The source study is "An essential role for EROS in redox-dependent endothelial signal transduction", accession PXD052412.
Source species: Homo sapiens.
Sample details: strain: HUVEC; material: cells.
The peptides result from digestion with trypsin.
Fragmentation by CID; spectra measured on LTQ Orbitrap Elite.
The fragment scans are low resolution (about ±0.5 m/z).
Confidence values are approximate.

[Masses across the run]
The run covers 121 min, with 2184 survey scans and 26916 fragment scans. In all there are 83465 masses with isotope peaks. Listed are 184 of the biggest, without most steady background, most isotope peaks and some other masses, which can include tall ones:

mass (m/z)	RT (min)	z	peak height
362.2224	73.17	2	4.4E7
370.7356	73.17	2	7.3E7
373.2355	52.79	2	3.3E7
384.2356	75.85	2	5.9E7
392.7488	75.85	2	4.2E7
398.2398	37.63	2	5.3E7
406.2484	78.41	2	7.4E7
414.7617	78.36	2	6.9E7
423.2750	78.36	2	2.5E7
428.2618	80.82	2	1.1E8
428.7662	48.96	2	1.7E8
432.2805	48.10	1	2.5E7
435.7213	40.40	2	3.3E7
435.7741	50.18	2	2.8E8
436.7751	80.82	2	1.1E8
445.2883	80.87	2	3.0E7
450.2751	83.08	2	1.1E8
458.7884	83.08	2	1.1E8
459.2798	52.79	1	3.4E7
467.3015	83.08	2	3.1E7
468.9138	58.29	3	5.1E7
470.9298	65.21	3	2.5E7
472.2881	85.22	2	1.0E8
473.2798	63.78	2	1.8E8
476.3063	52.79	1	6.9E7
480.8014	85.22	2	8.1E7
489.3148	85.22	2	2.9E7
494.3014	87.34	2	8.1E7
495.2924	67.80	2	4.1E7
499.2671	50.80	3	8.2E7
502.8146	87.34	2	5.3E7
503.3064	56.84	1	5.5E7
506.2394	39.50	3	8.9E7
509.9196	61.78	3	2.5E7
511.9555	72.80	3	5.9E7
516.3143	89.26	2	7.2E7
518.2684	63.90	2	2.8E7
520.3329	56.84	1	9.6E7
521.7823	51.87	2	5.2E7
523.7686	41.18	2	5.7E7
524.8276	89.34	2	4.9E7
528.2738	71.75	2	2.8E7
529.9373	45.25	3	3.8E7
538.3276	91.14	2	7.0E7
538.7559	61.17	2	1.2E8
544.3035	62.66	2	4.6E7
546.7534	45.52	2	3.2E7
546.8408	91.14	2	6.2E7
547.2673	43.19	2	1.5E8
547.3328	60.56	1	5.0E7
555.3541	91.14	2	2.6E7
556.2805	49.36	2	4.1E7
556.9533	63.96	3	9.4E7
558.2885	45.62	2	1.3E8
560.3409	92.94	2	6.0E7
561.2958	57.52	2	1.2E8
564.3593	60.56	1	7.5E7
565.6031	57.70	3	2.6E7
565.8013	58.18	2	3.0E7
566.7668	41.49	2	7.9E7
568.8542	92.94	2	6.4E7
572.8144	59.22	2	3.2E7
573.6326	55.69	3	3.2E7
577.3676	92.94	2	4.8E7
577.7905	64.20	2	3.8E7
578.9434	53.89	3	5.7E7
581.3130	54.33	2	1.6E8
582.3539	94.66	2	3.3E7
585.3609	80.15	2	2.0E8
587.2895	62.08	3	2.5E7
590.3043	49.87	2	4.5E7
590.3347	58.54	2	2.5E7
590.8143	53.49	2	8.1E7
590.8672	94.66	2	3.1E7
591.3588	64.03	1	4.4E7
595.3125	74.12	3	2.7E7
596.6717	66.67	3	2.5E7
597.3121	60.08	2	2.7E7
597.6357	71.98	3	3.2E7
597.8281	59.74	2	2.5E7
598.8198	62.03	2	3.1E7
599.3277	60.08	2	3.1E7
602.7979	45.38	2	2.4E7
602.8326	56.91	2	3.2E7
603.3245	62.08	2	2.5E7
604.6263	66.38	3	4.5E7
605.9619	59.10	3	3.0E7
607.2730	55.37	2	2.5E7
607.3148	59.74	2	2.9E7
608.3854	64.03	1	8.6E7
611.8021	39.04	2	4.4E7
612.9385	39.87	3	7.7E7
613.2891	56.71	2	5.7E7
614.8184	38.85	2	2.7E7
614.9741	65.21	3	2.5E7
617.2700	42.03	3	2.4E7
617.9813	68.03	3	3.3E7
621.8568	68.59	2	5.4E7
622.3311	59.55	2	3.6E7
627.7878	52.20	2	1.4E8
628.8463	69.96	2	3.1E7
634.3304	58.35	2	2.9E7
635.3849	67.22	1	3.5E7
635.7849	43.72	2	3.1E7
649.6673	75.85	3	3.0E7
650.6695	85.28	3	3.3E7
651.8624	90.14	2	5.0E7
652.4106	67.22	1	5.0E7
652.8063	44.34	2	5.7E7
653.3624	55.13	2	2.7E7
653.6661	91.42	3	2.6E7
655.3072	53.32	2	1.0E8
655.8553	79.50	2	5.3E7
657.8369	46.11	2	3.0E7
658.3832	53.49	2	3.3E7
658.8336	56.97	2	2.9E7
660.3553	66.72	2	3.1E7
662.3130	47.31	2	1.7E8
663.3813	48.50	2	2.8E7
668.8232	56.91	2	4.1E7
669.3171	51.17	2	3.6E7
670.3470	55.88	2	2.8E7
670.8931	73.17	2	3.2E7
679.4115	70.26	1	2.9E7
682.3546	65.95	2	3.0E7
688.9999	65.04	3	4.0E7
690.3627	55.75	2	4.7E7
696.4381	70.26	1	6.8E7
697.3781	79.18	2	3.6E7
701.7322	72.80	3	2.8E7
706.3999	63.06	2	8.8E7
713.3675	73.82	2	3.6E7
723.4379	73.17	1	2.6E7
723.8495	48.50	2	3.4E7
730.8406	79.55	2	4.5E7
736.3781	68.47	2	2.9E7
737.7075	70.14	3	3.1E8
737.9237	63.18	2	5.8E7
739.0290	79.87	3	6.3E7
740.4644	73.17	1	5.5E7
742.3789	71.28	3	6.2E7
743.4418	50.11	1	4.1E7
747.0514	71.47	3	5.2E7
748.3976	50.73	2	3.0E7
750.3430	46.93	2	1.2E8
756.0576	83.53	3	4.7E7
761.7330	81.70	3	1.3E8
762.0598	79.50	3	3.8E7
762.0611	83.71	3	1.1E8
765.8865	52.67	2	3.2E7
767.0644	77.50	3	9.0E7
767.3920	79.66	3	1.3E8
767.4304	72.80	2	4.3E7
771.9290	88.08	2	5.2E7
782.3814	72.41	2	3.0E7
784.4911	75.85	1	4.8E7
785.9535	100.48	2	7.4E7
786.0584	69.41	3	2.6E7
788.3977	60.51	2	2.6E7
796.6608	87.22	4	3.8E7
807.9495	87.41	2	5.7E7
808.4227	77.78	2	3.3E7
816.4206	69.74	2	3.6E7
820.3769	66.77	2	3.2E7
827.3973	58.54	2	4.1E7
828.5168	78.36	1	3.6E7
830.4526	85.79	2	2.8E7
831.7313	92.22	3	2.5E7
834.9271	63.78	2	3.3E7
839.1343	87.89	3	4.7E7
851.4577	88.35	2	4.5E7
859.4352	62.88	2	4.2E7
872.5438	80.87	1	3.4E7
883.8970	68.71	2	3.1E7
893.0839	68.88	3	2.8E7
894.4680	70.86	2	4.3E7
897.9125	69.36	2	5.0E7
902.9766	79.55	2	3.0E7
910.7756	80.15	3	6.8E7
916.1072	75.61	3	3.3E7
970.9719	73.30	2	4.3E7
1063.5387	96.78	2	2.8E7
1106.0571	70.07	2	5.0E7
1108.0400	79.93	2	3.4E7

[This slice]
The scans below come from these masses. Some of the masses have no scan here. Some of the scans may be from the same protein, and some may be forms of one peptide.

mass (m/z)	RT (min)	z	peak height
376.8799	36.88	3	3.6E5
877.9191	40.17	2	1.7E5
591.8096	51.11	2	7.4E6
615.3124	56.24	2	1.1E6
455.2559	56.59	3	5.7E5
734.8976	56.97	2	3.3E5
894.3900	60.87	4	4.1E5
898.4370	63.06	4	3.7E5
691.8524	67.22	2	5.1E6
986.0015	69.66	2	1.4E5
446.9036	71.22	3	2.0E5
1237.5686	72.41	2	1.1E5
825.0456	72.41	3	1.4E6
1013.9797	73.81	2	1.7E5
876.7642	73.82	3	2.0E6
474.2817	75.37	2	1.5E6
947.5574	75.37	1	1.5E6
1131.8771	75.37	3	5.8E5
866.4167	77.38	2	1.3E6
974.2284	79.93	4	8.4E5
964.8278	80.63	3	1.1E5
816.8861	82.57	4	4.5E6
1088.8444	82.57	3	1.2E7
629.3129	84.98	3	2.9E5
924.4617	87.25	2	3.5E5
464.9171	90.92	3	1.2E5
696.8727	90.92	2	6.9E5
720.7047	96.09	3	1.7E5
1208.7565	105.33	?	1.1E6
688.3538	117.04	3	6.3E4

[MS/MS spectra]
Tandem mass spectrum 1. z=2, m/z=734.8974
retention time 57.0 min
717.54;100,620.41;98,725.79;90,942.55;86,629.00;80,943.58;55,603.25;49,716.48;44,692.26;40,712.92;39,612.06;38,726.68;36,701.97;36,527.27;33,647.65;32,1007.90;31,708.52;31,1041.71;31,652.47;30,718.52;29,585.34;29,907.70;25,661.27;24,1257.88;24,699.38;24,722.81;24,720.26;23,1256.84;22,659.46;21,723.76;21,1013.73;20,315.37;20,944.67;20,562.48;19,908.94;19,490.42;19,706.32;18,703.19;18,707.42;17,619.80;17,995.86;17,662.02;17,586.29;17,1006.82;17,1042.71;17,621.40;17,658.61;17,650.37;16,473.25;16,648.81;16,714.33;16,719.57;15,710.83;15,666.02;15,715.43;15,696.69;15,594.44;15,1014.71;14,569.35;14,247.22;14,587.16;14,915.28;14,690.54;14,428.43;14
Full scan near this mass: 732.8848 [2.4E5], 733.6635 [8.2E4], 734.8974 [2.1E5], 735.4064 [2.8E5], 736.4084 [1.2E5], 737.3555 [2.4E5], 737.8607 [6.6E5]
Labelled peaks: y_2+ +VE (247.22); y_5+ +VSE (562.48); y_10+ (1041.71); y_11++ +K (585.34); y_12+ +S (1256.84); y_12++ (629.00); b_4+ (428.43); b_9+ (907.70); b_10+ +V (1006.82); b_12++ +SE (612.06); a_6+ (594.44); precursor-H2O++ (725.79); y_10+ 13C (1042.71)
Hits: {"VLSKPPEGVVSEVE": 0.99}

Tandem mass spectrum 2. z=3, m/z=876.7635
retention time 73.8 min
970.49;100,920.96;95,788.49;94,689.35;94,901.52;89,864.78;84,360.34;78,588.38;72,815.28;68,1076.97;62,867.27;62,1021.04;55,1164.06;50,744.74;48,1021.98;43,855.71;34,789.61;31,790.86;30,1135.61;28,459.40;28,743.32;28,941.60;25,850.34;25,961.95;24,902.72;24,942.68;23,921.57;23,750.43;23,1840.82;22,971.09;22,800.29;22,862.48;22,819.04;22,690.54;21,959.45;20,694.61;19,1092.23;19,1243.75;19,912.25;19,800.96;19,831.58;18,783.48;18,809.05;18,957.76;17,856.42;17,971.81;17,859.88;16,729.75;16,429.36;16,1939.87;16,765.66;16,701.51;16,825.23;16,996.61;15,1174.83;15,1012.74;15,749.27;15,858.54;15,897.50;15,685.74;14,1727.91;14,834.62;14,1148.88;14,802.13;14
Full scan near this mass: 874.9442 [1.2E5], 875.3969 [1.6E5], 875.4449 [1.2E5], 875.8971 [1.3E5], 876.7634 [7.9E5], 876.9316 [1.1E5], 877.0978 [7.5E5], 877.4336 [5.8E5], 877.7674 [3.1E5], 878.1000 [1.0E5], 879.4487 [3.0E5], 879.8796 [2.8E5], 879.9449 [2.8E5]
Labelled peaks: y_3+ +GQR (360.34); y_4+ +V (459.40); y_5+ +E (588.38); y_6+ +T (689.35); y_7+ +V (788.49); y_8+ +I (901.52); y_12++ (694.61); b_9+ (783.48); b_10+ +N (897.50); b_16++ (815.28); b_17+ +V (1727.91); b_17++ (864.78); b_18+ +I (1840.82); b_18++ (920.96); b_19+ +V (1939.87); b_19++ (970.49); b_20++ +T (1021.04); b_17-H2O++ (855.71); b_18-H2O++ (912.25); b_14++ or y_12-H2O++ (685.74); y_6+ 13C (690.54); y_7+ 13C (789.61)
Hits: {"GALN[Deamidated]GQGALNSQEEEEVIVTEVGQR": 0.80, "GALNGQ[Deamidated]GALNSQEEEEVIVTEVGQR": 0.05}
These differ only in where the modification sits.

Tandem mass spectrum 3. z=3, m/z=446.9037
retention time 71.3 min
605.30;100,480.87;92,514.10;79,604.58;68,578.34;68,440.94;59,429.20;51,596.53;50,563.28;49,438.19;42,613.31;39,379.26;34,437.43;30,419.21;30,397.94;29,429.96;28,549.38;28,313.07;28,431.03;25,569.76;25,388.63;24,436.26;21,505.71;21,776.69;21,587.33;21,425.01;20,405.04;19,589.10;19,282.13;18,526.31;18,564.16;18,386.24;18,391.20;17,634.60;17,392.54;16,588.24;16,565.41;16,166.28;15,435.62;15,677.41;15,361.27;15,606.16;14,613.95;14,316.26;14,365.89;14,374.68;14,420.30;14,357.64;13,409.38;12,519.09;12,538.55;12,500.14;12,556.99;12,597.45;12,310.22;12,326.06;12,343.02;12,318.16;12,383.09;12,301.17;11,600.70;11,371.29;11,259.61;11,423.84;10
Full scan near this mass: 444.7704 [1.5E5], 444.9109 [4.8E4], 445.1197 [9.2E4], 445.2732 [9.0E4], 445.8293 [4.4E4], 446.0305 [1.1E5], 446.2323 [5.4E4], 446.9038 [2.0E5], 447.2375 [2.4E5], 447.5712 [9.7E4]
Labelled peaks: y_5+ (549.38); y_8++ +PAR (437.43); y_9++ +S (480.87); y_12++ +APP (613.31); b_4+ (379.26); b_6+ +SP (563.28); b_4-H2O+ (361.27); b_3+ or b_6++ (282.13); precursor-H2O+++ (440.94); b_6+ 13C (564.16)
Hits: {"LAPPSPAREGTDK": 0.90}

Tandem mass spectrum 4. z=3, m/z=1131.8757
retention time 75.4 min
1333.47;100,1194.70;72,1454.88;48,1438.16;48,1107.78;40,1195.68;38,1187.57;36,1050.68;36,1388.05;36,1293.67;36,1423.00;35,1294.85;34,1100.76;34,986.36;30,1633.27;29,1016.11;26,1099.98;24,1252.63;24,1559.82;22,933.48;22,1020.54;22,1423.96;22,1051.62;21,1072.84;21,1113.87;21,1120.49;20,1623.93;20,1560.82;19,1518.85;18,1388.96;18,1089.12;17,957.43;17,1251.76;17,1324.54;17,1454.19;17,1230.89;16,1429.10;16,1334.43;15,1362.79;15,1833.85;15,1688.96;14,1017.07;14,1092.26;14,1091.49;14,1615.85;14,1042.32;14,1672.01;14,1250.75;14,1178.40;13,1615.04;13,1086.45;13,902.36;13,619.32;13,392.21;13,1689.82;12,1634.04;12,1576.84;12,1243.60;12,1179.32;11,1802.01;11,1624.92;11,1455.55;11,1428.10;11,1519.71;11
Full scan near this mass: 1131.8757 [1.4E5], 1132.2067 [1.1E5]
Labelled peaks: y_4+ (392.21); y_6+ +VQ (619.32); y_9+ +GQE (933.48); y_11+ +SS (1107.78); y_12+ +S (1194.70); y_13+ +V (1293.67); y_15+ +HE (1559.82); y_16+ +E (1688.96); y_17+ +I (1802.01); y_19++ +TQ (1016.11); y_20++ +I (1072.84); y_23++ +ETQ (1251.76); y_24++ +Y (1333.47); y_26++ +NQ (1454.19); y_27++ +E (1518.85); y_29+++ +DI (1089.12); b_11+ (1362.79); b_15+ (1833.85); b_16++ +H (986.36); b_17++ +E (1050.68); b_18++ +V (1099.98); b_21++ +SSS (1230.89); b_24++ +GQE (1388.05); b_29-H2O++ (1615.04); y_10+ or b_8+ (1020.54); b_29++ or y_29-H2O++ (1623.93); y_12+ 13C (1195.68); y_13+ 13C (1294.85); y_15+ 13C (1560.82); y_16+ 13C (1689.82)
Hits: {"KDIENQYETQITQIEHEVSSSGQEVQSSAK selected as M+1": 0.70, "KDIENQYETQ[Deamidated]ITQIEHEVSSSGQEVQSSAK": 0.05}

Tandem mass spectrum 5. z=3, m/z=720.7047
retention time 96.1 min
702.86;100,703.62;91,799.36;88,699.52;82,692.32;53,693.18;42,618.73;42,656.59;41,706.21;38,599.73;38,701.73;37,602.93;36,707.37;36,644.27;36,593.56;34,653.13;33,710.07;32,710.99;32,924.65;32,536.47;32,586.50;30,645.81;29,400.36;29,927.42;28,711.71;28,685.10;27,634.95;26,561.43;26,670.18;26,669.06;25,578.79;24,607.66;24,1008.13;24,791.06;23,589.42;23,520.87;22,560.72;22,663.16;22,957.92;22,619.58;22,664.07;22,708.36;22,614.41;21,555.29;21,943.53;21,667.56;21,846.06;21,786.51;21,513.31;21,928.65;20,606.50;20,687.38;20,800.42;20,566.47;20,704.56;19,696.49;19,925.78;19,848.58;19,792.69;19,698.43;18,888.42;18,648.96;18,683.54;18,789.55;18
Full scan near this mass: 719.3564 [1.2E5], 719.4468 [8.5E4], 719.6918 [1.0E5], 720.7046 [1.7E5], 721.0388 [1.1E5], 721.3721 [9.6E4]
Labelled peaks: y_7+ (799.36); y_9+ +GA (927.42); y_10++ +I (520.87); y_12++ +PV (618.73); y_13++ +F (692.32); y_15++ +SL (792.69); b_8+ (924.65); b_12++ (645.81); y_5-NH3+ (614.41); y_7+ 13C (800.42); b_8+ 13C (925.78)
Hits: {"DEQGFSLFPVIGAPAQNEIK": 0.90}

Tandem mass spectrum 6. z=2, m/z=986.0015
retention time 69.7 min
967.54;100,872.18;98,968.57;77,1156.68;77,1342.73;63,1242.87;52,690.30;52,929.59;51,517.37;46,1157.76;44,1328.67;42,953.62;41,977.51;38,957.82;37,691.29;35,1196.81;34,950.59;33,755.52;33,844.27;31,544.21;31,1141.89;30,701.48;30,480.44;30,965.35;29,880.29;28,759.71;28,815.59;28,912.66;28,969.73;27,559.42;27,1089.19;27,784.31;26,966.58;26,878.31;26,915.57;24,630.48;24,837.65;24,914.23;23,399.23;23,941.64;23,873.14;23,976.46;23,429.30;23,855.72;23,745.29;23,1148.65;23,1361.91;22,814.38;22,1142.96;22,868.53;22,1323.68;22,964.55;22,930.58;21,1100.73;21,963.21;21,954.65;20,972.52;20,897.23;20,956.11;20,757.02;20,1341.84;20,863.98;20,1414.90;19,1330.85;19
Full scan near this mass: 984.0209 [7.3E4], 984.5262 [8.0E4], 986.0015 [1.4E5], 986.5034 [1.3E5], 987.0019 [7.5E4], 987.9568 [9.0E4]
Labelled peaks: y_5+ (517.37); y_6+ +I (630.48); y_7+ +A (701.48); y_9+ +DL (929.59); y_12+ +GGL (1156.68); y_14+ +GE (1342.73); y_18++ (880.29); b_8+ (815.59); b_14+ (1341.84); b_14-H2O+ (1323.68); y_9+ 13C (930.58); y_12+ 13C (1157.76)
Hits: {"IVTEDAGEGGLDLAIEGPSK": 0.90}

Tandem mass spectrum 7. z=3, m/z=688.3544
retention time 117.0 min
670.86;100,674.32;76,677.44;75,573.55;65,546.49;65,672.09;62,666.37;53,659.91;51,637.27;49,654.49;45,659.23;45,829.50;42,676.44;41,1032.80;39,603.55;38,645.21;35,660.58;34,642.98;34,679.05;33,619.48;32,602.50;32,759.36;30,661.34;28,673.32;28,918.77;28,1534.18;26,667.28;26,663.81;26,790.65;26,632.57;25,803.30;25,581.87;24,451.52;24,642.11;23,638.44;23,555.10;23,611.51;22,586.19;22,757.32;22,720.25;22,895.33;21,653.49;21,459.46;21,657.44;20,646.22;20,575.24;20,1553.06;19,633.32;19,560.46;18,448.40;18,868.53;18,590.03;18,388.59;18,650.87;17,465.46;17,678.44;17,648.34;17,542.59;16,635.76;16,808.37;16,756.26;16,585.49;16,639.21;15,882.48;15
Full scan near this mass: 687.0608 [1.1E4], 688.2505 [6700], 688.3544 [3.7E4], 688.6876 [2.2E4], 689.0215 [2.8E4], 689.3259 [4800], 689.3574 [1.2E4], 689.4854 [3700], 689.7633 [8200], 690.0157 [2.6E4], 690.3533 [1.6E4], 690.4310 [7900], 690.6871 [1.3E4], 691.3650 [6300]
Labelled peaks: y_3+ +IQK (388.59); y_4+ +A (459.46); y_5+ +S (546.49); y_6+ +M (677.44); y_7+ +L (790.65); y_8+ +Q (918.77); y_10++ +FL (590.03); y_11++ +E (654.49); b_9+ (1032.80); b_10++ +L (573.55); b_11++ +Q (637.27); b_14++ +LMS (803.30); b_16++ +AI (895.33); b_8-NH3+ (868.53); b_15-H2O++ (829.50); y_13-H2O++ or b_13++ (759.36); y_6+ 13C (678.44)
Hits: {"N[Deamidated]GQVELNEFLQLMSAIQK": 0.70, "NGQVELN[Deamidated]EFLQLMSAIQK": 0.20, "NGQ[Deamidated]VELNEFLQLMSAIQK": 0.05}
These differ only in where the modification sits.

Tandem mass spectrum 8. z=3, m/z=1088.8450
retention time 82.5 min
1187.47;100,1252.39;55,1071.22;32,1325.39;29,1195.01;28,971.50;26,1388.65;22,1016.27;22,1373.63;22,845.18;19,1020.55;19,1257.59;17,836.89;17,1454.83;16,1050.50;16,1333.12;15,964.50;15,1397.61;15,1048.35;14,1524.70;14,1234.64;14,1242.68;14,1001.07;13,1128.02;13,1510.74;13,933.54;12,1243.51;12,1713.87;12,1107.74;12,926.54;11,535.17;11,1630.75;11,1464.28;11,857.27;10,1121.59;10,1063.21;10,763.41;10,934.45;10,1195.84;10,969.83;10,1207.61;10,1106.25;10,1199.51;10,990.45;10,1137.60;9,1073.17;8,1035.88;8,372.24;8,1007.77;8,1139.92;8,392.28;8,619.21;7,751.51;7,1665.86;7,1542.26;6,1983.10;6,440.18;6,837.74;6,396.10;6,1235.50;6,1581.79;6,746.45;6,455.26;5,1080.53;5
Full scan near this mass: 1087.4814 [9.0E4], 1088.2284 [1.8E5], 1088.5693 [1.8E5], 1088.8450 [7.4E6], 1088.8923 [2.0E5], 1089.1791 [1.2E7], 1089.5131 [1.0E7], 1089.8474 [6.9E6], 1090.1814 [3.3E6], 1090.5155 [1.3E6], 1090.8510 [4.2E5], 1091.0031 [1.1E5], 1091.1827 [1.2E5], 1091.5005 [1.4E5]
Labelled peaks: y_4+ (392.28); y_6+ +VQ (619.21); y_9+ +GQE (933.54); y_10+ +S (1020.55); y_11+ +S (1107.74); y_16++ (845.18); y_19++ +TQI (1016.27); y_22++ +TQI (1187.47); y_24++ +YE (1333.12); y_25++ +Q (1397.61); b_6+ (763.41); b_9+ +ETQ (1121.59); b_10+ +I (1234.64); b_17++ (1035.88); b_21++ (1195.01); y_23-H2O++ (1242.68); b_4-NH3+ (455.26); b_6-NH3+ (746.45); b_10+ 13C (1235.50)
Hits: {"DIENQYETQITQIEHEVSSSGQEVQSSAK": 0.90}

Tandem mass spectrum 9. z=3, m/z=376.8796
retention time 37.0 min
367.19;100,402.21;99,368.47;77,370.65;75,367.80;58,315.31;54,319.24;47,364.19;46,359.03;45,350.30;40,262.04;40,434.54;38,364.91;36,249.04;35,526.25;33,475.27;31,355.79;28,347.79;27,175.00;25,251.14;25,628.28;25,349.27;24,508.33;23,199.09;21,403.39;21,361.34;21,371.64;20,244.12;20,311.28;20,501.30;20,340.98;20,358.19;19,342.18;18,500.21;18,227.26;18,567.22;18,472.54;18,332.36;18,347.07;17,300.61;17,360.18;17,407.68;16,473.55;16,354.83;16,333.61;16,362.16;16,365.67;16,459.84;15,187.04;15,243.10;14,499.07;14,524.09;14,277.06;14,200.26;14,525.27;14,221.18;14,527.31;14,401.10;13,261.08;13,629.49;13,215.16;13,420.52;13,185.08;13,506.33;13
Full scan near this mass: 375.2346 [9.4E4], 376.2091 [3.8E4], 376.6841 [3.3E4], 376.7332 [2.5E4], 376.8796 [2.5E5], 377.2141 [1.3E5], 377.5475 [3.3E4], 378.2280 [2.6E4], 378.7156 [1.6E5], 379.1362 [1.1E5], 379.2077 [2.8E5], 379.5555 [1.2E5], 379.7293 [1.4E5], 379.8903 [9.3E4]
Labelled peaks: y_4+ (501.30); y_5++ +Q (315.31); b_5+ (628.28); a_3+ (359.03); b_4+ or y_8++ (500.21)
Hits: {"EEQLQQILK": 0.35, "IKGDVDVSAPK": 0.10}
More than one sequence is compatible with the scan.

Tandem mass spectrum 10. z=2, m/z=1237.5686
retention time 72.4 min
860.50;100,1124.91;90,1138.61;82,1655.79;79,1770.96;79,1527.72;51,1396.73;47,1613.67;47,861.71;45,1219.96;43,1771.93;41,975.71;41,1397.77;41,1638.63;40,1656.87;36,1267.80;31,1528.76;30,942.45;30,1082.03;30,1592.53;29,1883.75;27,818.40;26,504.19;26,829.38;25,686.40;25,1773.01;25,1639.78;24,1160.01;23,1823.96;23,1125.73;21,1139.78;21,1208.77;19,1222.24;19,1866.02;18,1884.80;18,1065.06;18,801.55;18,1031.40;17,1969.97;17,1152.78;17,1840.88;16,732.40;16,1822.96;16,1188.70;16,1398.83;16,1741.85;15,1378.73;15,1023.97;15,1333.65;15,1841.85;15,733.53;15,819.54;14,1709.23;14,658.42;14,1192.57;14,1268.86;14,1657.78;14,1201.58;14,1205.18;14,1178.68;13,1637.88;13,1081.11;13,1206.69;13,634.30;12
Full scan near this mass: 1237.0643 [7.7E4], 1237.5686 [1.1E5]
Labelled peaks: y_4+ (504.19); y_6+ +VE (732.40); y_7+ +K (860.50); y_8+ +D (975.71); y_9+ +Y (1138.61); y_10+ +E (1267.80); y_10++ (634.30); y_11+ +E (1396.73); y_12+ +M (1527.72); y_13+ +Q (1655.79); y_14+ +D (1770.96); y_15++ +L (942.45); y_16++ +Y (1023.97); y_17++ +N (1081.11); y_18++ +S (1124.91); y_19++ +A (1160.01); y_20++ +P (1208.77); b_8+ (818.40); b_11+ +QME (1206.69); b_14+ +EYD (1613.67); b_15+ +K (1741.85); b_16+ +V (1840.88); b_17+ +E (1969.97); y_11-H2O+ (1378.73); y_13-H2O+ (1637.88); b_7-NH3+ (686.40); b_8+ 13C (819.54); y_9+ 13C (1139.78); y_10+ 13C (1268.86); y_11+ 13C (1397.77); y_12+ 13C (1528.76); y_13+ 13C (1656.87); y_14+ 13C (1771.93); b_16+ 13C (1841.85)
Hits: {"GPASNYLDQMEEYDKVEEISR selected as M+1": 0.99}

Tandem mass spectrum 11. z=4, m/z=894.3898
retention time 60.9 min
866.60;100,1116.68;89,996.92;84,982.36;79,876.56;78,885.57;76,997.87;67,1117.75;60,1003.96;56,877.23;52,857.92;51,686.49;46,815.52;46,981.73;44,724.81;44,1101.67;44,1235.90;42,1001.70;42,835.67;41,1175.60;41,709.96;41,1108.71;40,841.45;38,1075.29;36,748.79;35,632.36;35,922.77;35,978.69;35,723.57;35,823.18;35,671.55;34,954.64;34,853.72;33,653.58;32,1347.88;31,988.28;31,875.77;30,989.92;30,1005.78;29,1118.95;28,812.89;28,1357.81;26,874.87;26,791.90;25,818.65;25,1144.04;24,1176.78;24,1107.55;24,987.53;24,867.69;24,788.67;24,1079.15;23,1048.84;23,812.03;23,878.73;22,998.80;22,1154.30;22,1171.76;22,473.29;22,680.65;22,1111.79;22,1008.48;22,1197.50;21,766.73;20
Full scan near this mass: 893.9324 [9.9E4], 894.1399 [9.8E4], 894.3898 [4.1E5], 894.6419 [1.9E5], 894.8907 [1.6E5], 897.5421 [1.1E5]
Labelled peaks: y_7+ (723.57); y_13+ (1357.81); y_17++ (866.60); y_20++ +GFG (996.92); y_23++ +EGY (1171.76); y_24++ +Q (1235.90); y_28+++ (981.73); b_7+ (632.36); b_10-H2O+ (987.53)
Hits: {"QGSGSSQPM[Oxidation]EVQEGYGFGSGDDPYSSAEPHVSGVK selected as M+1": 0.70}

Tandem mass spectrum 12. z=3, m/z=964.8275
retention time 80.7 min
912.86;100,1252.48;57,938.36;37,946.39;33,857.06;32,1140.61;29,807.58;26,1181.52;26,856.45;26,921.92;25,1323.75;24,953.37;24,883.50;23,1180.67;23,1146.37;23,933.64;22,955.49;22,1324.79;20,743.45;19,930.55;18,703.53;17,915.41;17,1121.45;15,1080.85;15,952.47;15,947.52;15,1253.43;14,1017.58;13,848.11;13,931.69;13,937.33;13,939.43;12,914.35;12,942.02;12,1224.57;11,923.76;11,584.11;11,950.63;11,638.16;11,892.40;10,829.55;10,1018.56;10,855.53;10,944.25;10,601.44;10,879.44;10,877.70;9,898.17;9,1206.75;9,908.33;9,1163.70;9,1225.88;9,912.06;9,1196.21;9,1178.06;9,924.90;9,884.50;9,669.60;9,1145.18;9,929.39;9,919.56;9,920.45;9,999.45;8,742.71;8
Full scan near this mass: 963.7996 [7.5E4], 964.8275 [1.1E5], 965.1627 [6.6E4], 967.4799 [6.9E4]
Labelled peaks: y_5+ (601.44); y_7+ +NN (829.55); y_8+ +T (930.55); y_10+ +YS (1180.67); y_22++ (1252.48); b_13++ (743.45); b_14++ +Q (807.58); b_15++ +V (857.06); b_16++ +Y (938.36); y_9-H2O+ (999.45); y_16++ or b_16-H2O++ (929.39); y_9+ or b_9-H2O+ (1017.58); y_8+ 13C (931.69)
Hits: {"FIKPLSN[Deamidated]AYHELAQVYSTNNPSELR": 0.60, "FIKPLSNAYHELAQVYSTNNPSELR selected as M+1": 0.10}
Deamidation and a 13C precursor both add about 1 Da.

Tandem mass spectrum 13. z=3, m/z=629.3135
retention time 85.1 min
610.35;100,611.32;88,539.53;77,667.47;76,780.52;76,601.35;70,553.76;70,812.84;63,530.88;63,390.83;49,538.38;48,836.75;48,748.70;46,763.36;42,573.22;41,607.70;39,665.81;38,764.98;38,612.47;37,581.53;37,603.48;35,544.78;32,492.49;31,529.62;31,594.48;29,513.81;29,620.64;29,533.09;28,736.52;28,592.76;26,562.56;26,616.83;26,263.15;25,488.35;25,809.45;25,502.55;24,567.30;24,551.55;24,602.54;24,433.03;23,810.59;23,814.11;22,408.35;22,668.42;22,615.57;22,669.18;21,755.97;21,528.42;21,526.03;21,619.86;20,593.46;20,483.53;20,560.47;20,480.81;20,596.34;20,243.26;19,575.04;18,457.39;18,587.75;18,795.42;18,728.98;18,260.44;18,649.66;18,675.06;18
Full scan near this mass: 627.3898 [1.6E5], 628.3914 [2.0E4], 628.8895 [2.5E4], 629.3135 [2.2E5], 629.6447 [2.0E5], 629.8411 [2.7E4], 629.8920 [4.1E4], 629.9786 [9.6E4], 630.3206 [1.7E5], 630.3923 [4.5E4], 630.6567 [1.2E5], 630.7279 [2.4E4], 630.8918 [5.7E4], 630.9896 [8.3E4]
Labelled peaks: y_2+ +PF (263.15); y_4+ +FK (538.38); y_5+ +E (667.47); y_6+ +L (780.52); y_9++ +PSL (539.53); b_5+ (593.46); b_7+ +SE (809.45); b_10++ +PSL (553.76); b_11++ +L (610.35); b_12++ +E (675.06); b_13++ +F (748.70); b_14++ +K (812.84); y_5+ 13C (668.42)
Hits: {"GKDYESEPSLLEFKPF": 0.99}

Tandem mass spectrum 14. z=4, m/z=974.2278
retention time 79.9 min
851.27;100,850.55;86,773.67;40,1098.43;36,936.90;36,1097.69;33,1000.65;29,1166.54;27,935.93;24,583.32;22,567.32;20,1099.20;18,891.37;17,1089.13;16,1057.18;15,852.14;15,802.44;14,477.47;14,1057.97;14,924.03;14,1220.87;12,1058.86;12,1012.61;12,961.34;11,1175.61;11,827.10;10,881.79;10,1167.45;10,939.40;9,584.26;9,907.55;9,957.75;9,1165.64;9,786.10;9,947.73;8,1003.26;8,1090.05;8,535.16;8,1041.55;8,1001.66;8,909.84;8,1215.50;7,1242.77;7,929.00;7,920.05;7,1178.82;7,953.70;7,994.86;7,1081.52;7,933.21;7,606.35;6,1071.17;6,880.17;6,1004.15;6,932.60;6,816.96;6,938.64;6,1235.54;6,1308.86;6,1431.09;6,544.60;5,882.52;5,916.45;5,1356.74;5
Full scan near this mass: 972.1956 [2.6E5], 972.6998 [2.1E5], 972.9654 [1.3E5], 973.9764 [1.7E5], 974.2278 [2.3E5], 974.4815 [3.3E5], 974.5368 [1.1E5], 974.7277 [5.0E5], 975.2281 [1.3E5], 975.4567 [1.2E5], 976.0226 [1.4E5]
Labelled peaks: y_9++ (477.47); y_11+ +PD (1165.64); y_11++ (583.32); y_15++ (773.67); y_17++ +PG (850.55); y_18++ +N (907.55); y_19++ +G (935.93); y_20++ +E (1000.65); y_21++ +L (1057.18); b_12+ (1242.77); b_18++ (947.73); b_21++ +EGN (1097.69); b_19-H2O++ (1003.26)
Hits: {"SEGTFGIHVAENPSIQLLEGNPGPPADPDGGPRPQADR selected as M+1": 0.80}

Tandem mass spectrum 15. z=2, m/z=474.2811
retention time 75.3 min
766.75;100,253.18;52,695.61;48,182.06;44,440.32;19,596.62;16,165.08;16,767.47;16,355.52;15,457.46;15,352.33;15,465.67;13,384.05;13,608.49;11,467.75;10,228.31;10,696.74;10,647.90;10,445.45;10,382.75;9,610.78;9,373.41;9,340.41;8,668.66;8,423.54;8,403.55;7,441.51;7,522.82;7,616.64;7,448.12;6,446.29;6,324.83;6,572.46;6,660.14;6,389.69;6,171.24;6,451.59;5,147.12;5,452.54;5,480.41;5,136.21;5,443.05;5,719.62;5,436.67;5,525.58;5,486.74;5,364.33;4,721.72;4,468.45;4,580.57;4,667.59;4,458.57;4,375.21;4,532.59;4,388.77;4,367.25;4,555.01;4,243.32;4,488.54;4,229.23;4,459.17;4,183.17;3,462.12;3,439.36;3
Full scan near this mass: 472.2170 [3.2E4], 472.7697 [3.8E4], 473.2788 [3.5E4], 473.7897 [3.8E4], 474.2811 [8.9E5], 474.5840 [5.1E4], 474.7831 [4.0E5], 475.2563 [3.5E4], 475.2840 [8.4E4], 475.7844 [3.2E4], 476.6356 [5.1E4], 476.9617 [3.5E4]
Labelled peaks: y_1+ +Y (182.06); y_2+ +A (253.18); y_3+ +V (352.33); y_4+ +A (423.54); y_5+ +G (480.41); y_7+ +GA (608.49); b_3+ +LLL (340.41); b_5+ +GA (468.45); b_6+ +G (525.58); b_7+ +A (596.62); b_8+ +V (695.61); b_9+ +A (766.75); precursor-H2O++ (465.67); imm. Y (136.21); b_8+ 13C (696.74)
Hits: {"LLLGAGAVAY": 0.99}

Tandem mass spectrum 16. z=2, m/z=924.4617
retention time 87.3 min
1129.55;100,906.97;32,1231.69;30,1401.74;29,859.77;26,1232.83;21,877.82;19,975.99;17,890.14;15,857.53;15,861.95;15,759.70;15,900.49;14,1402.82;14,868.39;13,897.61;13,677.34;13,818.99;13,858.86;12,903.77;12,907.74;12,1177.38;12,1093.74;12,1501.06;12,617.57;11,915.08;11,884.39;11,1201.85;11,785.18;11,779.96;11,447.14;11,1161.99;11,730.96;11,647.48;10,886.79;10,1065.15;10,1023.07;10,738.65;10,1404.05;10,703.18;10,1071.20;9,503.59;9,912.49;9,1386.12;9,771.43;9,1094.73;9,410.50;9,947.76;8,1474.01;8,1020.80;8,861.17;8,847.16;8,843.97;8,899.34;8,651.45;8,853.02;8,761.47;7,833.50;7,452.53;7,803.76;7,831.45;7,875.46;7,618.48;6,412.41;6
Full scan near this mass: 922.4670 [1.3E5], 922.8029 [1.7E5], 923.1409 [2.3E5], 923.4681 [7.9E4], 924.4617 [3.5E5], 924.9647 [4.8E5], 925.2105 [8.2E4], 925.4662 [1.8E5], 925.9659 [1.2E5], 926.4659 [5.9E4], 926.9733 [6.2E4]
Labelled peaks: y_6+ (647.48); y_7+ +N (761.47); y_12+ (1231.69); y_14+ +GI (1401.74); y_15+ +V (1501.06); b_6+ (617.57); b_9+ +GGQ (859.77); b_12+ +DLN (1201.85); y_8-NH3+ (857.53); y_12+ 13C (1232.83); y_14+ 13C (1402.82)
Hits: {"FSLVGIGGQDLNDGNQTL": 0.65}

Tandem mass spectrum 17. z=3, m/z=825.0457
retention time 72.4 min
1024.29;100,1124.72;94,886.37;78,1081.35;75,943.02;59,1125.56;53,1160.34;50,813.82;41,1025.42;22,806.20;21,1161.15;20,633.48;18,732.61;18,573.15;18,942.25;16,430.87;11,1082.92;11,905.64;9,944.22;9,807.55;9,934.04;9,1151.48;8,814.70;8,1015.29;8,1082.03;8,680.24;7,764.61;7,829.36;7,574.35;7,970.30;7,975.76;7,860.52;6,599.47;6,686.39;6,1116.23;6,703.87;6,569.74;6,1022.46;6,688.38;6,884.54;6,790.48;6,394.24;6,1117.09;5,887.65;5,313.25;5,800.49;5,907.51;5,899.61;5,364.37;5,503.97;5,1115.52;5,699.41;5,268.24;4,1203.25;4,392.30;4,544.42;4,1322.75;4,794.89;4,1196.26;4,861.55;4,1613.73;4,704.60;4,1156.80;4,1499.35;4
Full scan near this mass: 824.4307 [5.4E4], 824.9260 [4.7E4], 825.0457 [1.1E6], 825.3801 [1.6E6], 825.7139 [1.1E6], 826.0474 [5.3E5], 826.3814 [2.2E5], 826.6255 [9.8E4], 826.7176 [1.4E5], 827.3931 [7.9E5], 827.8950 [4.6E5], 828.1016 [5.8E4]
Labelled peaks: y_5+ (633.48); y_6+ +V (732.61); y_7+ +K (860.52); y_7++ (430.87); y_9++ +YD (569.74); y_12++ +MEE (764.61); y_14++ +DQ (886.37); y_15++ +L (942.25); y_16++ +Y (1024.29); y_17++ +N (1081.35); y_18++ +S (1124.72); y_19++ +A (1160.34); y_20+++ +P (806.20); b_4+ (313.25); b_14+ (1613.73); b_14++ (807.55); y_18-H2O++ (1115.52); b_6-NH3+ (573.15); b_7-NH3+ (686.39); y_19-NH3++ or y_19-H2O++ (1151.48); b_6-NH3+ 13C (574.35); y_7+ 13C (861.55)
Hits: {"GPASNYLDQMEEYDKVEEISR": 0.99}

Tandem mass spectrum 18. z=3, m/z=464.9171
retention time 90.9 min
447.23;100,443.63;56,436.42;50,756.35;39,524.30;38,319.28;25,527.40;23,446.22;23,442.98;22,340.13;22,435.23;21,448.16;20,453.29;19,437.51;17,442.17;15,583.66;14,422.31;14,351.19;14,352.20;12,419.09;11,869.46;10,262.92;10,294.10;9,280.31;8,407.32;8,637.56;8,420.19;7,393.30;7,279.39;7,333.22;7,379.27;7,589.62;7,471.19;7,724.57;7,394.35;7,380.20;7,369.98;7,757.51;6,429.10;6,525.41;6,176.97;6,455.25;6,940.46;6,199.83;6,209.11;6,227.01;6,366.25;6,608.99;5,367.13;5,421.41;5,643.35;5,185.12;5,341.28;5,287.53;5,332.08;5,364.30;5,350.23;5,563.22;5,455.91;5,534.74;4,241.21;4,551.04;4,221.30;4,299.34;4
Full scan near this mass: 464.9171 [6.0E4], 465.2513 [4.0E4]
Labelled peaks: y_3+ +LAH (340.13); y_4+ +L (453.29); y_5+ +A (524.30); y_5++ (262.92); y_6+ +I (637.56); y_6++ (319.28); b_6+ (643.35); b_7+ +L (756.35); b_8+ +I (869.46); b_9+ +A (940.46); b_10++ +L (527.40); b_11++ +L (583.66); y_2-H2O+ (209.11); b_8++ or y_4-H2O+ (435.23); y_5+ 13C (525.41); b_7+ 13C (757.51)
Hits: {"APDEETLIALLAH": 0.99}

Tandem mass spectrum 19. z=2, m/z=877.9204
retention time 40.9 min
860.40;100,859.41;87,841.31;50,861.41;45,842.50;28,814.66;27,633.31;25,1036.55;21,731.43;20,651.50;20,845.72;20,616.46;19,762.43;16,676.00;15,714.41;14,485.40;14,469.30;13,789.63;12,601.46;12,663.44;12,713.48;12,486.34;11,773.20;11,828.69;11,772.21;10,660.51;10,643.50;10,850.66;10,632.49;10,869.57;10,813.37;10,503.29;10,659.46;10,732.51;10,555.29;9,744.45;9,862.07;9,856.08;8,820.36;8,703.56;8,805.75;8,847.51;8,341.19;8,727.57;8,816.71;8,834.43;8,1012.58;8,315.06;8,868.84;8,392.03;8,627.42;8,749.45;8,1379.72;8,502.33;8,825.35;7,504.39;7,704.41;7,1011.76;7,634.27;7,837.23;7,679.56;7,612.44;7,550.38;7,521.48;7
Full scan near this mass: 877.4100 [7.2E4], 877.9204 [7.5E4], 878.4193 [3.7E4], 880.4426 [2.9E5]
Labelled peaks: no assignments
Hits: unassigned

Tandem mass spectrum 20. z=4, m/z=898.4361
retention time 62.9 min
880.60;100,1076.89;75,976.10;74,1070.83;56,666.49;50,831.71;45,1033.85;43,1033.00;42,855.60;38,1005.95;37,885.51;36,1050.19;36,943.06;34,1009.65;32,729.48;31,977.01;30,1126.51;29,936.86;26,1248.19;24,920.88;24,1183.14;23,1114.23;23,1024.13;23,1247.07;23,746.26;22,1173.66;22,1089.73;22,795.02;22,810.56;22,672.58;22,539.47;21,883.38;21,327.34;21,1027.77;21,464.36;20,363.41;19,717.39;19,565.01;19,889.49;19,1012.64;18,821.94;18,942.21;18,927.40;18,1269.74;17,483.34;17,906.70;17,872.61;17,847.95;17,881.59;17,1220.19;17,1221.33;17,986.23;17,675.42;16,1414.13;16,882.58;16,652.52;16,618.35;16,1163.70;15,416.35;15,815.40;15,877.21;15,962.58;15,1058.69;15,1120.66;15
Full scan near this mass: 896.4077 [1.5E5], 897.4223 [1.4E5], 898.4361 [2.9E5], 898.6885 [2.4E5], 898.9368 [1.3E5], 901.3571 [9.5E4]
Labelled peaks: y_3+ +STR (363.41); y_4+ +T (464.36); y_6+ +TT (666.49); y_8+ +DV (880.60); y_9+ +M[Oxidation] (1027.77); b_8+ (855.60); b_11+ +ALS (1126.51); b_16++ (877.21); b_17+++ +V (618.35); b_18++ +V (976.10); b_19++ +L (1033.00); b_21++ +GG (1089.73); b_24++ +GQE (1247.07); b_24+++ (831.71); b_31+++ (1076.89); b_29+++ or y_9-H2O+ (1009.65); y_8+ 13C (881.59)
Hits: {"TERPVNSAALSPNYDHVVLGGGQEAM[Oxidation]DVTTTSTR selected as M+1": 0.60, "TERPVNSAALSPN[Deamidated]YDHVVLGGGQEAM[Oxidation]DVTTTSTR": 0.20}

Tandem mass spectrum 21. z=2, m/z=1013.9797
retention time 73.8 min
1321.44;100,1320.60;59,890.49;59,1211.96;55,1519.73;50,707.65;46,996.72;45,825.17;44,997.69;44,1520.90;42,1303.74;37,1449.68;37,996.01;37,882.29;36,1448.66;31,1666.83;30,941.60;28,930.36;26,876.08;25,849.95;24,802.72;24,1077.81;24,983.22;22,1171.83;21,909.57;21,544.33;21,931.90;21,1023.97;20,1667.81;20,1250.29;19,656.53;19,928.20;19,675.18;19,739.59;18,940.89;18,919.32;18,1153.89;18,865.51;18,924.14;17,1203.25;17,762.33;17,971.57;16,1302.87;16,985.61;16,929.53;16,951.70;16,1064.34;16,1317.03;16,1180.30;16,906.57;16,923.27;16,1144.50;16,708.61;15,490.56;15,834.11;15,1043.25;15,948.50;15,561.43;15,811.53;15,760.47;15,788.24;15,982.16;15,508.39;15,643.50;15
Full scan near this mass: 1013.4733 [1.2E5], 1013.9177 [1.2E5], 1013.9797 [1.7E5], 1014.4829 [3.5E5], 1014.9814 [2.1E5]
Labelled peaks: y_4+ (508.39); y_17++ (985.61); b_6+ (762.33); b_7+ +Q (890.49); b_11+ (1320.60); b_13+ +GA (1448.66); b_14+ +A (1519.73); b_14++ (760.47); b_15+ +F (1666.83); b_15++ (834.11); b_14+ 13C (1520.90); b_15+ 13C (1667.81)
Hits: {"GQFHEYQESTIGAAFLTQ": 0.50}

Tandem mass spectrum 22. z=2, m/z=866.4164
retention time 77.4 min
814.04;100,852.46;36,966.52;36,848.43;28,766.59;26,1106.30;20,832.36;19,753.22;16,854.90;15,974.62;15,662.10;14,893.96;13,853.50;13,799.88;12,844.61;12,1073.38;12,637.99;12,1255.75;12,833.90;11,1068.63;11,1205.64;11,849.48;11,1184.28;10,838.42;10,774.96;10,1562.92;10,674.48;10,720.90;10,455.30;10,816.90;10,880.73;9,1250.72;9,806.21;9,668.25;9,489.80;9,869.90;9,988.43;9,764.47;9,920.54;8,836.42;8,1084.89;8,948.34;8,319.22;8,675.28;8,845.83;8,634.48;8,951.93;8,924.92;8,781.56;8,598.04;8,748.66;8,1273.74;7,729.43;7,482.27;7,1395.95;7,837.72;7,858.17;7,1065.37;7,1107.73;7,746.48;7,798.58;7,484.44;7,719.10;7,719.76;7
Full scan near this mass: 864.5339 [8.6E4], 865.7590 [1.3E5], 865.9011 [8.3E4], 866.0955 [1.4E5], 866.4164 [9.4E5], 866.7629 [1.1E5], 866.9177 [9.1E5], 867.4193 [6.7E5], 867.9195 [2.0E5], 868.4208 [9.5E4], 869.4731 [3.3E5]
Labelled peaks: y_3+ +NVS (319.22); y_4+ +Y (482.27); y_8+ (852.46); y_9+ +N (966.52); y_10+ +V (1065.37); b_7+ (766.59); b_8+ +N (880.73); b_12+ (1250.72); y_9-H2O+ (948.34); b_7-H2O+ (748.66); y_8+ 13C (853.50)
Hits: {"VYGSFLVNPESGYNVS": 0.90}

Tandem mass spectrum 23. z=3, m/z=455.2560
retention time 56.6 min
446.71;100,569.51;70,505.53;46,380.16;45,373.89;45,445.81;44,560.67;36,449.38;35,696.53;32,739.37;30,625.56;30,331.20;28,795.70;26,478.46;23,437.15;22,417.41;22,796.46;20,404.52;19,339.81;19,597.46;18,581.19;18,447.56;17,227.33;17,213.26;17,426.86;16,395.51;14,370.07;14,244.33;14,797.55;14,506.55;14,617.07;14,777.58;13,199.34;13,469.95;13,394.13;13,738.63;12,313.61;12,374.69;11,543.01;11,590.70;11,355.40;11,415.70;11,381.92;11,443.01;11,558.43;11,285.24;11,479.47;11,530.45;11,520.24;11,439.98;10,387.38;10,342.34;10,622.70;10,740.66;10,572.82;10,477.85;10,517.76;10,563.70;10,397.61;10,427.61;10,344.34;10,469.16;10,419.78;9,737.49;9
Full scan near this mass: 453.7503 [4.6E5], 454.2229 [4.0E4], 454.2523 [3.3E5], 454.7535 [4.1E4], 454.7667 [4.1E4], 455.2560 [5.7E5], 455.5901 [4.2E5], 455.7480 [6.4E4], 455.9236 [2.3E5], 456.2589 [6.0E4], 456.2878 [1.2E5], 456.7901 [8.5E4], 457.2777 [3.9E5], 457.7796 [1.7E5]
Labelled peaks: y_2+ +AH (227.33); y_8+ (625.56); y_8++ (313.61); y_9+ +L (738.63); y_9++ (370.07); y_10+ +G (795.70); y_11++ +G (426.86); y_14++ +RKG (597.46); b_14-H2O++ (560.67); b_14+++ or y_5-H2O+ (380.16); b_6+ or b_14++ (569.51); precursor-H2O+++ (449.38)
Hits: {"VARKGGGLAGVGGGAH": 0.40, "HFNAPSHIRRK selected as M+1": 0.10}
More than one sequence is compatible with the scan.

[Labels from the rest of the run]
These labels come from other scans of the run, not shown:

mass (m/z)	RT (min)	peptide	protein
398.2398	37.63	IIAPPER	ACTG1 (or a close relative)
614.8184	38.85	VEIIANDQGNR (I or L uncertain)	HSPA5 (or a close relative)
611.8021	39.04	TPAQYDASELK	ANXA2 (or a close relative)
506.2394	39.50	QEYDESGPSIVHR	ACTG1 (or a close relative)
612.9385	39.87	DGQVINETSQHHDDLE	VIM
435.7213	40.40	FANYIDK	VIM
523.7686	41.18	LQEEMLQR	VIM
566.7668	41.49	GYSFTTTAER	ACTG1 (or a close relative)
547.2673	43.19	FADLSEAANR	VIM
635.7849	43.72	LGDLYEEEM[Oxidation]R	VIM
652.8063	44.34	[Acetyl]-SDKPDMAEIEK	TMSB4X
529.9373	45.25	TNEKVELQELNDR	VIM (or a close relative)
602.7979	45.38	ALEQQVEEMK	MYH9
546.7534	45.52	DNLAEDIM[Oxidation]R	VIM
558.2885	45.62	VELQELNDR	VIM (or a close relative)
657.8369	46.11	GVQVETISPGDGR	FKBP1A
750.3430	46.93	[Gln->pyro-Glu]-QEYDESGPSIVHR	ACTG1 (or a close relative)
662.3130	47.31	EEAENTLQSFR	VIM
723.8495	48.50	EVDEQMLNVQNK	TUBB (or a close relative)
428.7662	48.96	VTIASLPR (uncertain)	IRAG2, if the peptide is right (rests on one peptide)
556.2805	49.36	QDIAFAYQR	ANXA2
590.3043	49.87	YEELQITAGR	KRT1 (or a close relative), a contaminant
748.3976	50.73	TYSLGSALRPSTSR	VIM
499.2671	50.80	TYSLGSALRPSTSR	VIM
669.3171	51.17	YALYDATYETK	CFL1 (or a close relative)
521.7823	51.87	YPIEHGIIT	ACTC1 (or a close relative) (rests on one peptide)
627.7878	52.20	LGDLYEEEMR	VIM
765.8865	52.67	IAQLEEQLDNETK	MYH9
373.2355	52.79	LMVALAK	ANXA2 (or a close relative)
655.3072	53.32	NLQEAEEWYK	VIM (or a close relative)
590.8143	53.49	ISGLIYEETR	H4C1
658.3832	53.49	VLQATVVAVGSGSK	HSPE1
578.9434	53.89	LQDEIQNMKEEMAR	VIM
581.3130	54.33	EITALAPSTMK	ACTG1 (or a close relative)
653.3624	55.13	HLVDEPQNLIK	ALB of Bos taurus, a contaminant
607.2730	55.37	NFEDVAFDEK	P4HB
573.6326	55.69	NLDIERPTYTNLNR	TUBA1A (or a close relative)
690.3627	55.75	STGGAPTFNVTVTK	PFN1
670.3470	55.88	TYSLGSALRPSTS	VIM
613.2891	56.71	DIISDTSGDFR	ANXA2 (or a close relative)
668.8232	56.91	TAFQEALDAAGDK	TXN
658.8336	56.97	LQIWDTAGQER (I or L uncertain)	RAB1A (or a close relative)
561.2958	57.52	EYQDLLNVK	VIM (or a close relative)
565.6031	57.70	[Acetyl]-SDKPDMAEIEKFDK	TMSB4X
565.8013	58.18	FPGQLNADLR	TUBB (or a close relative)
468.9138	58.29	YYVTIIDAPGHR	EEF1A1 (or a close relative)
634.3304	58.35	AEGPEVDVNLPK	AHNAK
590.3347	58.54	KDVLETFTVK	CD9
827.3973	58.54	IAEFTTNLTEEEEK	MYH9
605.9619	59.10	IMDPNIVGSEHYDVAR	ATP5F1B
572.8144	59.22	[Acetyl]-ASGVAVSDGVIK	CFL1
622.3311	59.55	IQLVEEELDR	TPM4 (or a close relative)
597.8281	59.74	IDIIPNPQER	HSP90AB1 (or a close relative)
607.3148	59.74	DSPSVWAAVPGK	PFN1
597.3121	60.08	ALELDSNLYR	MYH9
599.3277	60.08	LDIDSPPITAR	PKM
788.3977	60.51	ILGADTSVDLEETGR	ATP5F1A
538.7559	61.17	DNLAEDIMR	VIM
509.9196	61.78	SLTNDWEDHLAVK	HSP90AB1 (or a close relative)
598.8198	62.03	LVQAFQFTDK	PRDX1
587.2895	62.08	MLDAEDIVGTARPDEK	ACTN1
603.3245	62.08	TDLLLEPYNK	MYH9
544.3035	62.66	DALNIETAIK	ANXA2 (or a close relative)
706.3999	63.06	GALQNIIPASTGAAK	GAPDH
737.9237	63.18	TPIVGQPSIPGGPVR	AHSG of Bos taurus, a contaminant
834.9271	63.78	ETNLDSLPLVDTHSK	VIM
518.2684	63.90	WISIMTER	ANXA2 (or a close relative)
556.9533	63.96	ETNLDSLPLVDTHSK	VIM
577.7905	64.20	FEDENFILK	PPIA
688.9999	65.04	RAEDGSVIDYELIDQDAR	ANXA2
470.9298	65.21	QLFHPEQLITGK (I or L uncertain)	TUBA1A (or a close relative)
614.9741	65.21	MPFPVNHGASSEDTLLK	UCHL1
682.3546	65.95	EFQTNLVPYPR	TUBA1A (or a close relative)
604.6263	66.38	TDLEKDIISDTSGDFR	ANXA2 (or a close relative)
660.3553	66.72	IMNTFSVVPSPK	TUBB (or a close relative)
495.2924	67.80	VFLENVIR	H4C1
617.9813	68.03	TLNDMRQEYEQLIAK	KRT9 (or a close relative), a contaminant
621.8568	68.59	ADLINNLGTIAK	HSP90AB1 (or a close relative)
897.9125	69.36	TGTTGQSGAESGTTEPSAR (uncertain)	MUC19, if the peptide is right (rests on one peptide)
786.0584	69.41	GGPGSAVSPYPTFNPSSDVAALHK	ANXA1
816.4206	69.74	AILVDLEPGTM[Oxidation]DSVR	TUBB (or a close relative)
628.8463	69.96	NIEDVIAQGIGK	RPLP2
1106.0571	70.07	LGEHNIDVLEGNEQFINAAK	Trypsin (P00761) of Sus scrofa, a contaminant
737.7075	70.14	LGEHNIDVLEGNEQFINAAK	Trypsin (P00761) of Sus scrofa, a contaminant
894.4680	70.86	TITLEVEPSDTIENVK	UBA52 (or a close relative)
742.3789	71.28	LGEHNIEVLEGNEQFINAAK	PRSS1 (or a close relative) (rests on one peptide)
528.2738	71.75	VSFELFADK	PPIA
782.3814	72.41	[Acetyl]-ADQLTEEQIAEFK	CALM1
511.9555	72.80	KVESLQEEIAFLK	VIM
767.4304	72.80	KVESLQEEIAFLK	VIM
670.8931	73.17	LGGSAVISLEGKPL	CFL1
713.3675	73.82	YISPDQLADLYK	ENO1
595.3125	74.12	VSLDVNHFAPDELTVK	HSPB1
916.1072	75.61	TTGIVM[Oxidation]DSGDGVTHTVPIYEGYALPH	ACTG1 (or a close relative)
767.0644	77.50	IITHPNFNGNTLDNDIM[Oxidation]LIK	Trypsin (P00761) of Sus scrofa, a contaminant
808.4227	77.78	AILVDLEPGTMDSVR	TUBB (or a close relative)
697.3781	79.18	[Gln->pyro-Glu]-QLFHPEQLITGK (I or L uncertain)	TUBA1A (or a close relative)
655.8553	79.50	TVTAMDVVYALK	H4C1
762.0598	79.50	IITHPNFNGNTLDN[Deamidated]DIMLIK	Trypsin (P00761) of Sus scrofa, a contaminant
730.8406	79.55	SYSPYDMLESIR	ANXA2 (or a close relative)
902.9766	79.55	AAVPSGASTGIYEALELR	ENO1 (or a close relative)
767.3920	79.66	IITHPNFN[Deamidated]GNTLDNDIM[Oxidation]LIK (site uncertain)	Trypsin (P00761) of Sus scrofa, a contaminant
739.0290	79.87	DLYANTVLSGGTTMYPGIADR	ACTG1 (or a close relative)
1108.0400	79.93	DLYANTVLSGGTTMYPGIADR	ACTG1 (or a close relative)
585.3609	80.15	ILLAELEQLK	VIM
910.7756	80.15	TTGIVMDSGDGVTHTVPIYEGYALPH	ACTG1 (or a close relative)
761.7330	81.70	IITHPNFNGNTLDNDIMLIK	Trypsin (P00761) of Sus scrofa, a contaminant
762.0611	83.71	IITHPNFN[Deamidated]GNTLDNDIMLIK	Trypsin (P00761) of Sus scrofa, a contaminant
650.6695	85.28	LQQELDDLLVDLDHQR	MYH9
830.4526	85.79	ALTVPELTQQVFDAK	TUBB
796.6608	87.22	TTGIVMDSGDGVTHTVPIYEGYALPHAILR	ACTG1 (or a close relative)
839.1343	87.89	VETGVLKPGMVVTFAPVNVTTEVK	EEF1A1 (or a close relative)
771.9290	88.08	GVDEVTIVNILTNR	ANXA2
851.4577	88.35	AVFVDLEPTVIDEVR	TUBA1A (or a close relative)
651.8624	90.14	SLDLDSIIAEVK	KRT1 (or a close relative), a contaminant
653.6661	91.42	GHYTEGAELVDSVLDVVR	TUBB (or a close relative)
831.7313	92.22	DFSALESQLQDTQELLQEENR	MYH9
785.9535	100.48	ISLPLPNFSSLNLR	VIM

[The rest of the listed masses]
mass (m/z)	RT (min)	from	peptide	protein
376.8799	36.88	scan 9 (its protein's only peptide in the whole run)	EEQLQQILK (only a guess)	MNAT1, if the peptide is right (rests on one peptide)
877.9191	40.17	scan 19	no label	-
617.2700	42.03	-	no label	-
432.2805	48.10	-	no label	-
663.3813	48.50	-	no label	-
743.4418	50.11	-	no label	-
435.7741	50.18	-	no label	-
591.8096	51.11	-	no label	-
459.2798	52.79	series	likely a PEG-type polymer or detergent, in a series with steps of C2H4O	-
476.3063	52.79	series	likely a PEG-type polymer or detergent, in a series with steps of C2H4O	-
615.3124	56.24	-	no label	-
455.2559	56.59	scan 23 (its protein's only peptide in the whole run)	VARKGGGLAGVGGGAH (only a guess)	TMEM102, if the peptide is right (rests on one peptide)
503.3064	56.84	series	likely a PEG-type polymer or detergent, in a series with steps of C2H4O	-
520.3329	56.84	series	likely a PEG-type polymer or detergent, in a series with steps of C2H4O	-
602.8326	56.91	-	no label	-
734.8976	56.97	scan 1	VLSKPPEGVVSEVE	AKAP12
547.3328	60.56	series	likely a PEG-type polymer or detergent, in a series with steps of C2H4O	-
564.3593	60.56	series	likely a PEG-type polymer or detergent, in a series with steps of C2H4O	-
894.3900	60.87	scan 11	QGSGSSQPM[Oxidation]EVQEGYGFGSGDDPYSSAEPHVSGVK selected as M+1 (uncertain)	TRIM28, if the peptide is right
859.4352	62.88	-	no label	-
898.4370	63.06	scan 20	TERPVNSAALSPNYDHVVLGGGQEAM[Oxidation]DVTTTSTR selected as M+1 (uncertain)	EIF3I, if the peptide is right
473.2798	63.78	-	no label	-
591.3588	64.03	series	likely a PEG-type polymer or detergent, in a series with steps of C2H4O	-
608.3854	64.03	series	likely a PEG-type polymer or detergent, in a series with steps of C2H4O	-
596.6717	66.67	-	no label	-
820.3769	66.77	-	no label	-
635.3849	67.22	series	likely a PEG-type polymer or detergent, in a series with steps of C2H4O	-
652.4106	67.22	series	likely a PEG-type polymer or detergent, in a series with steps of C2H4O	-
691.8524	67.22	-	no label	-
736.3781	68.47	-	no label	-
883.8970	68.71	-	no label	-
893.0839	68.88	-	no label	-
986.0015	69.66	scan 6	IVTEDAGEGGLDLAIEGPSK	FLNB
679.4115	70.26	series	likely a PEG-type polymer or detergent, in a series with steps of C2H4O	-
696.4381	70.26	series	likely a PEG-type polymer or detergent, in a series with steps of C2H4O	-
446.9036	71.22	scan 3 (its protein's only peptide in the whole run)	LAPPSPAREGTDK	PPFIA3 (rests on one peptide)
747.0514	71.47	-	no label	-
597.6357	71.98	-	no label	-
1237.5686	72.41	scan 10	GPASNYLDQMEEYDKVEEISR selected as M+1	HHIP
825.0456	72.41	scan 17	GPASNYLDQMEEYDKVEEISR	HHIP
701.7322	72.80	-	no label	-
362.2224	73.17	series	likely a PEG-type polymer or detergent, in a series with steps of C2H4O	-
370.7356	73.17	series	likely a PEG-type polymer or detergent, in a series with steps of C2H4O	-
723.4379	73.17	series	likely a PEG-type polymer or detergent, in a series with steps of C2H4O	-
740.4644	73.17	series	likely a PEG-type polymer or detergent, in a series with steps of C2H4O	-
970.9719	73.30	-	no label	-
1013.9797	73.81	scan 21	GQFHEYQESTIGAAFLTQ (uncertain)	RAB5C (or a close relative), if the peptide is right
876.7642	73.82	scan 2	GALN[Deamidated]GQGALNSQEEEEVIVTEVGQR (site uncertain)	AKAP12
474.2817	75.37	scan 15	LLLGAGAVAY	PHB2
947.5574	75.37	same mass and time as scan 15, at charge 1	LLLGAGAVAY	PHB2
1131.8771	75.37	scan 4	KDIENQYETQITQIEHEVSSSGQEVQSSAK selected as M+1 (uncertain)	KRT9 (or a close relative), a contaminant, if the peptide is right
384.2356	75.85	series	likely a PEG-type polymer or detergent, in a series with steps of C2H4O	-
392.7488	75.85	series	likely a PEG-type polymer or detergent, in a series with steps of C2H4O	-
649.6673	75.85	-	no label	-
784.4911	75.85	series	likely a PEG-type polymer or detergent, in a series with steps of C2H4O	-
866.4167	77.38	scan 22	VYGSFLVNPESGYNVS	ARPC2
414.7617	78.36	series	likely a PEG-type polymer or detergent, in a series with steps of C2H4O	-
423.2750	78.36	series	likely a PEG-type polymer or detergent, in a series with steps of C2H4O	-
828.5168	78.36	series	likely a PEG-type polymer or detergent, in a series with steps of C2H4O	-
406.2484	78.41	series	likely a PEG-type polymer or detergent, in a series with steps of C2H4O	-
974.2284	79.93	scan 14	SEGTFGIHVAENPSIQLLEGNPGPPADPDGGPRPQADR selected as M+1 (uncertain)	MAVS, if the peptide is right
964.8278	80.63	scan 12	FIKPLSN[Deamidated]AYHELAQVYSTNNPSELR (uncertain)	COPS3, if the peptide is right
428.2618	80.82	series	likely a PEG-type polymer or detergent, in a series with steps of C2H4O	-
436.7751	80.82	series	likely a PEG-type polymer or detergent, in a series with steps of C2H4O	-
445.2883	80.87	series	likely a PEG-type polymer or detergent, in a series with steps of C2H4O	-
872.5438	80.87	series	likely a PEG-type polymer or detergent, in a series with steps of C2H4O	-
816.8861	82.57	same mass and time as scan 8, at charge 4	DIENQYETQITQIEHEVSSSGQEVQSSAK	KRT9 (or a close relative), a contaminant
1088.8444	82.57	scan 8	DIENQYETQITQIEHEVSSSGQEVQSSAK	KRT9 (or a close relative), a contaminant
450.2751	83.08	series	likely a PEG-type polymer or detergent, in a series with steps of C2H4O	-
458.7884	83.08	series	likely a PEG-type polymer or detergent, in a series with steps of C2H4O	-
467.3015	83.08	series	likely a PEG-type polymer or detergent, in a series with steps of C2H4O	-
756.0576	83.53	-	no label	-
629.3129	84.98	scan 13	GKDYESEPSLLEFKPF	HHIP
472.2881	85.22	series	likely a PEG-type polymer or detergent, in a series with steps of C2H4O	-
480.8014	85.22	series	likely a PEG-type polymer or detergent, in a series with steps of C2H4O	-
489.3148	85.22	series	likely a PEG-type polymer or detergent, in a series with steps of C2H4O	-
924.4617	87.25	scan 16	FSLVGIGGQDLNDGNQTL (uncertain)	PLS3, if the peptide is right
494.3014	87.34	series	likely a PEG-type polymer or detergent, in a series with steps of C2H4O	-
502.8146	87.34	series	likely a PEG-type polymer or detergent, in a series with steps of C2H4O	-
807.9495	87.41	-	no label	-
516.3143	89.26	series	likely a PEG-type polymer or detergent, in a series with steps of C2H4O	-
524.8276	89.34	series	likely a PEG-type polymer or detergent, in a series with steps of C2H4O	-
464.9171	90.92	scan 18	APDEETLIALLAH	PTRH2
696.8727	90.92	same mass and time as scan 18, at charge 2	APDEETLIALLAH	PTRH2
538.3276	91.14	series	likely a PEG-type polymer or detergent, in a series with steps of C2H4O	-
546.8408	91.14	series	likely a PEG-type polymer or detergent, in a series with steps of C2H4O	-
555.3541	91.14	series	likely a PEG-type polymer or detergent, in a series with steps of C2H4O	-
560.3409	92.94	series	likely a PEG-type polymer or detergent, in a series with steps of C2H4O	-
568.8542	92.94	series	likely a PEG-type polymer or detergent, in a series with steps of C2H4O	-
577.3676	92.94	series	likely a PEG-type polymer or detergent, in a series with steps of C2H4O	-
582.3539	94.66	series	likely a PEG-type polymer or detergent, in a series with steps of C2H4O	-
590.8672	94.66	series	likely a PEG-type polymer or detergent, in a series with steps of C2H4O	-
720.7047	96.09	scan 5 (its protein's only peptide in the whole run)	DEQGFSLFPVIGAPAQNEIK	IL1RL1 (rests on one peptide)
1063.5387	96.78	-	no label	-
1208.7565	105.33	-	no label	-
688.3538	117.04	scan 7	N[Deamidated]GQVELNEFLQLMSAIQK (site uncertain)	GPD2

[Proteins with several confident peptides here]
- Scans 1 and 2: 2 peptides of A-kinase anchor protein 12 (AKAP12, Q02952). These scans cover residues 86-110 and 488-501 of its 1782 residues.
- Scans 10, 13 and 17: 2 peptides of Hedgehog-interacting protein (HHIP, Q96QV1). These scans cover residues 190-210 and 471-486 of its 700 residues.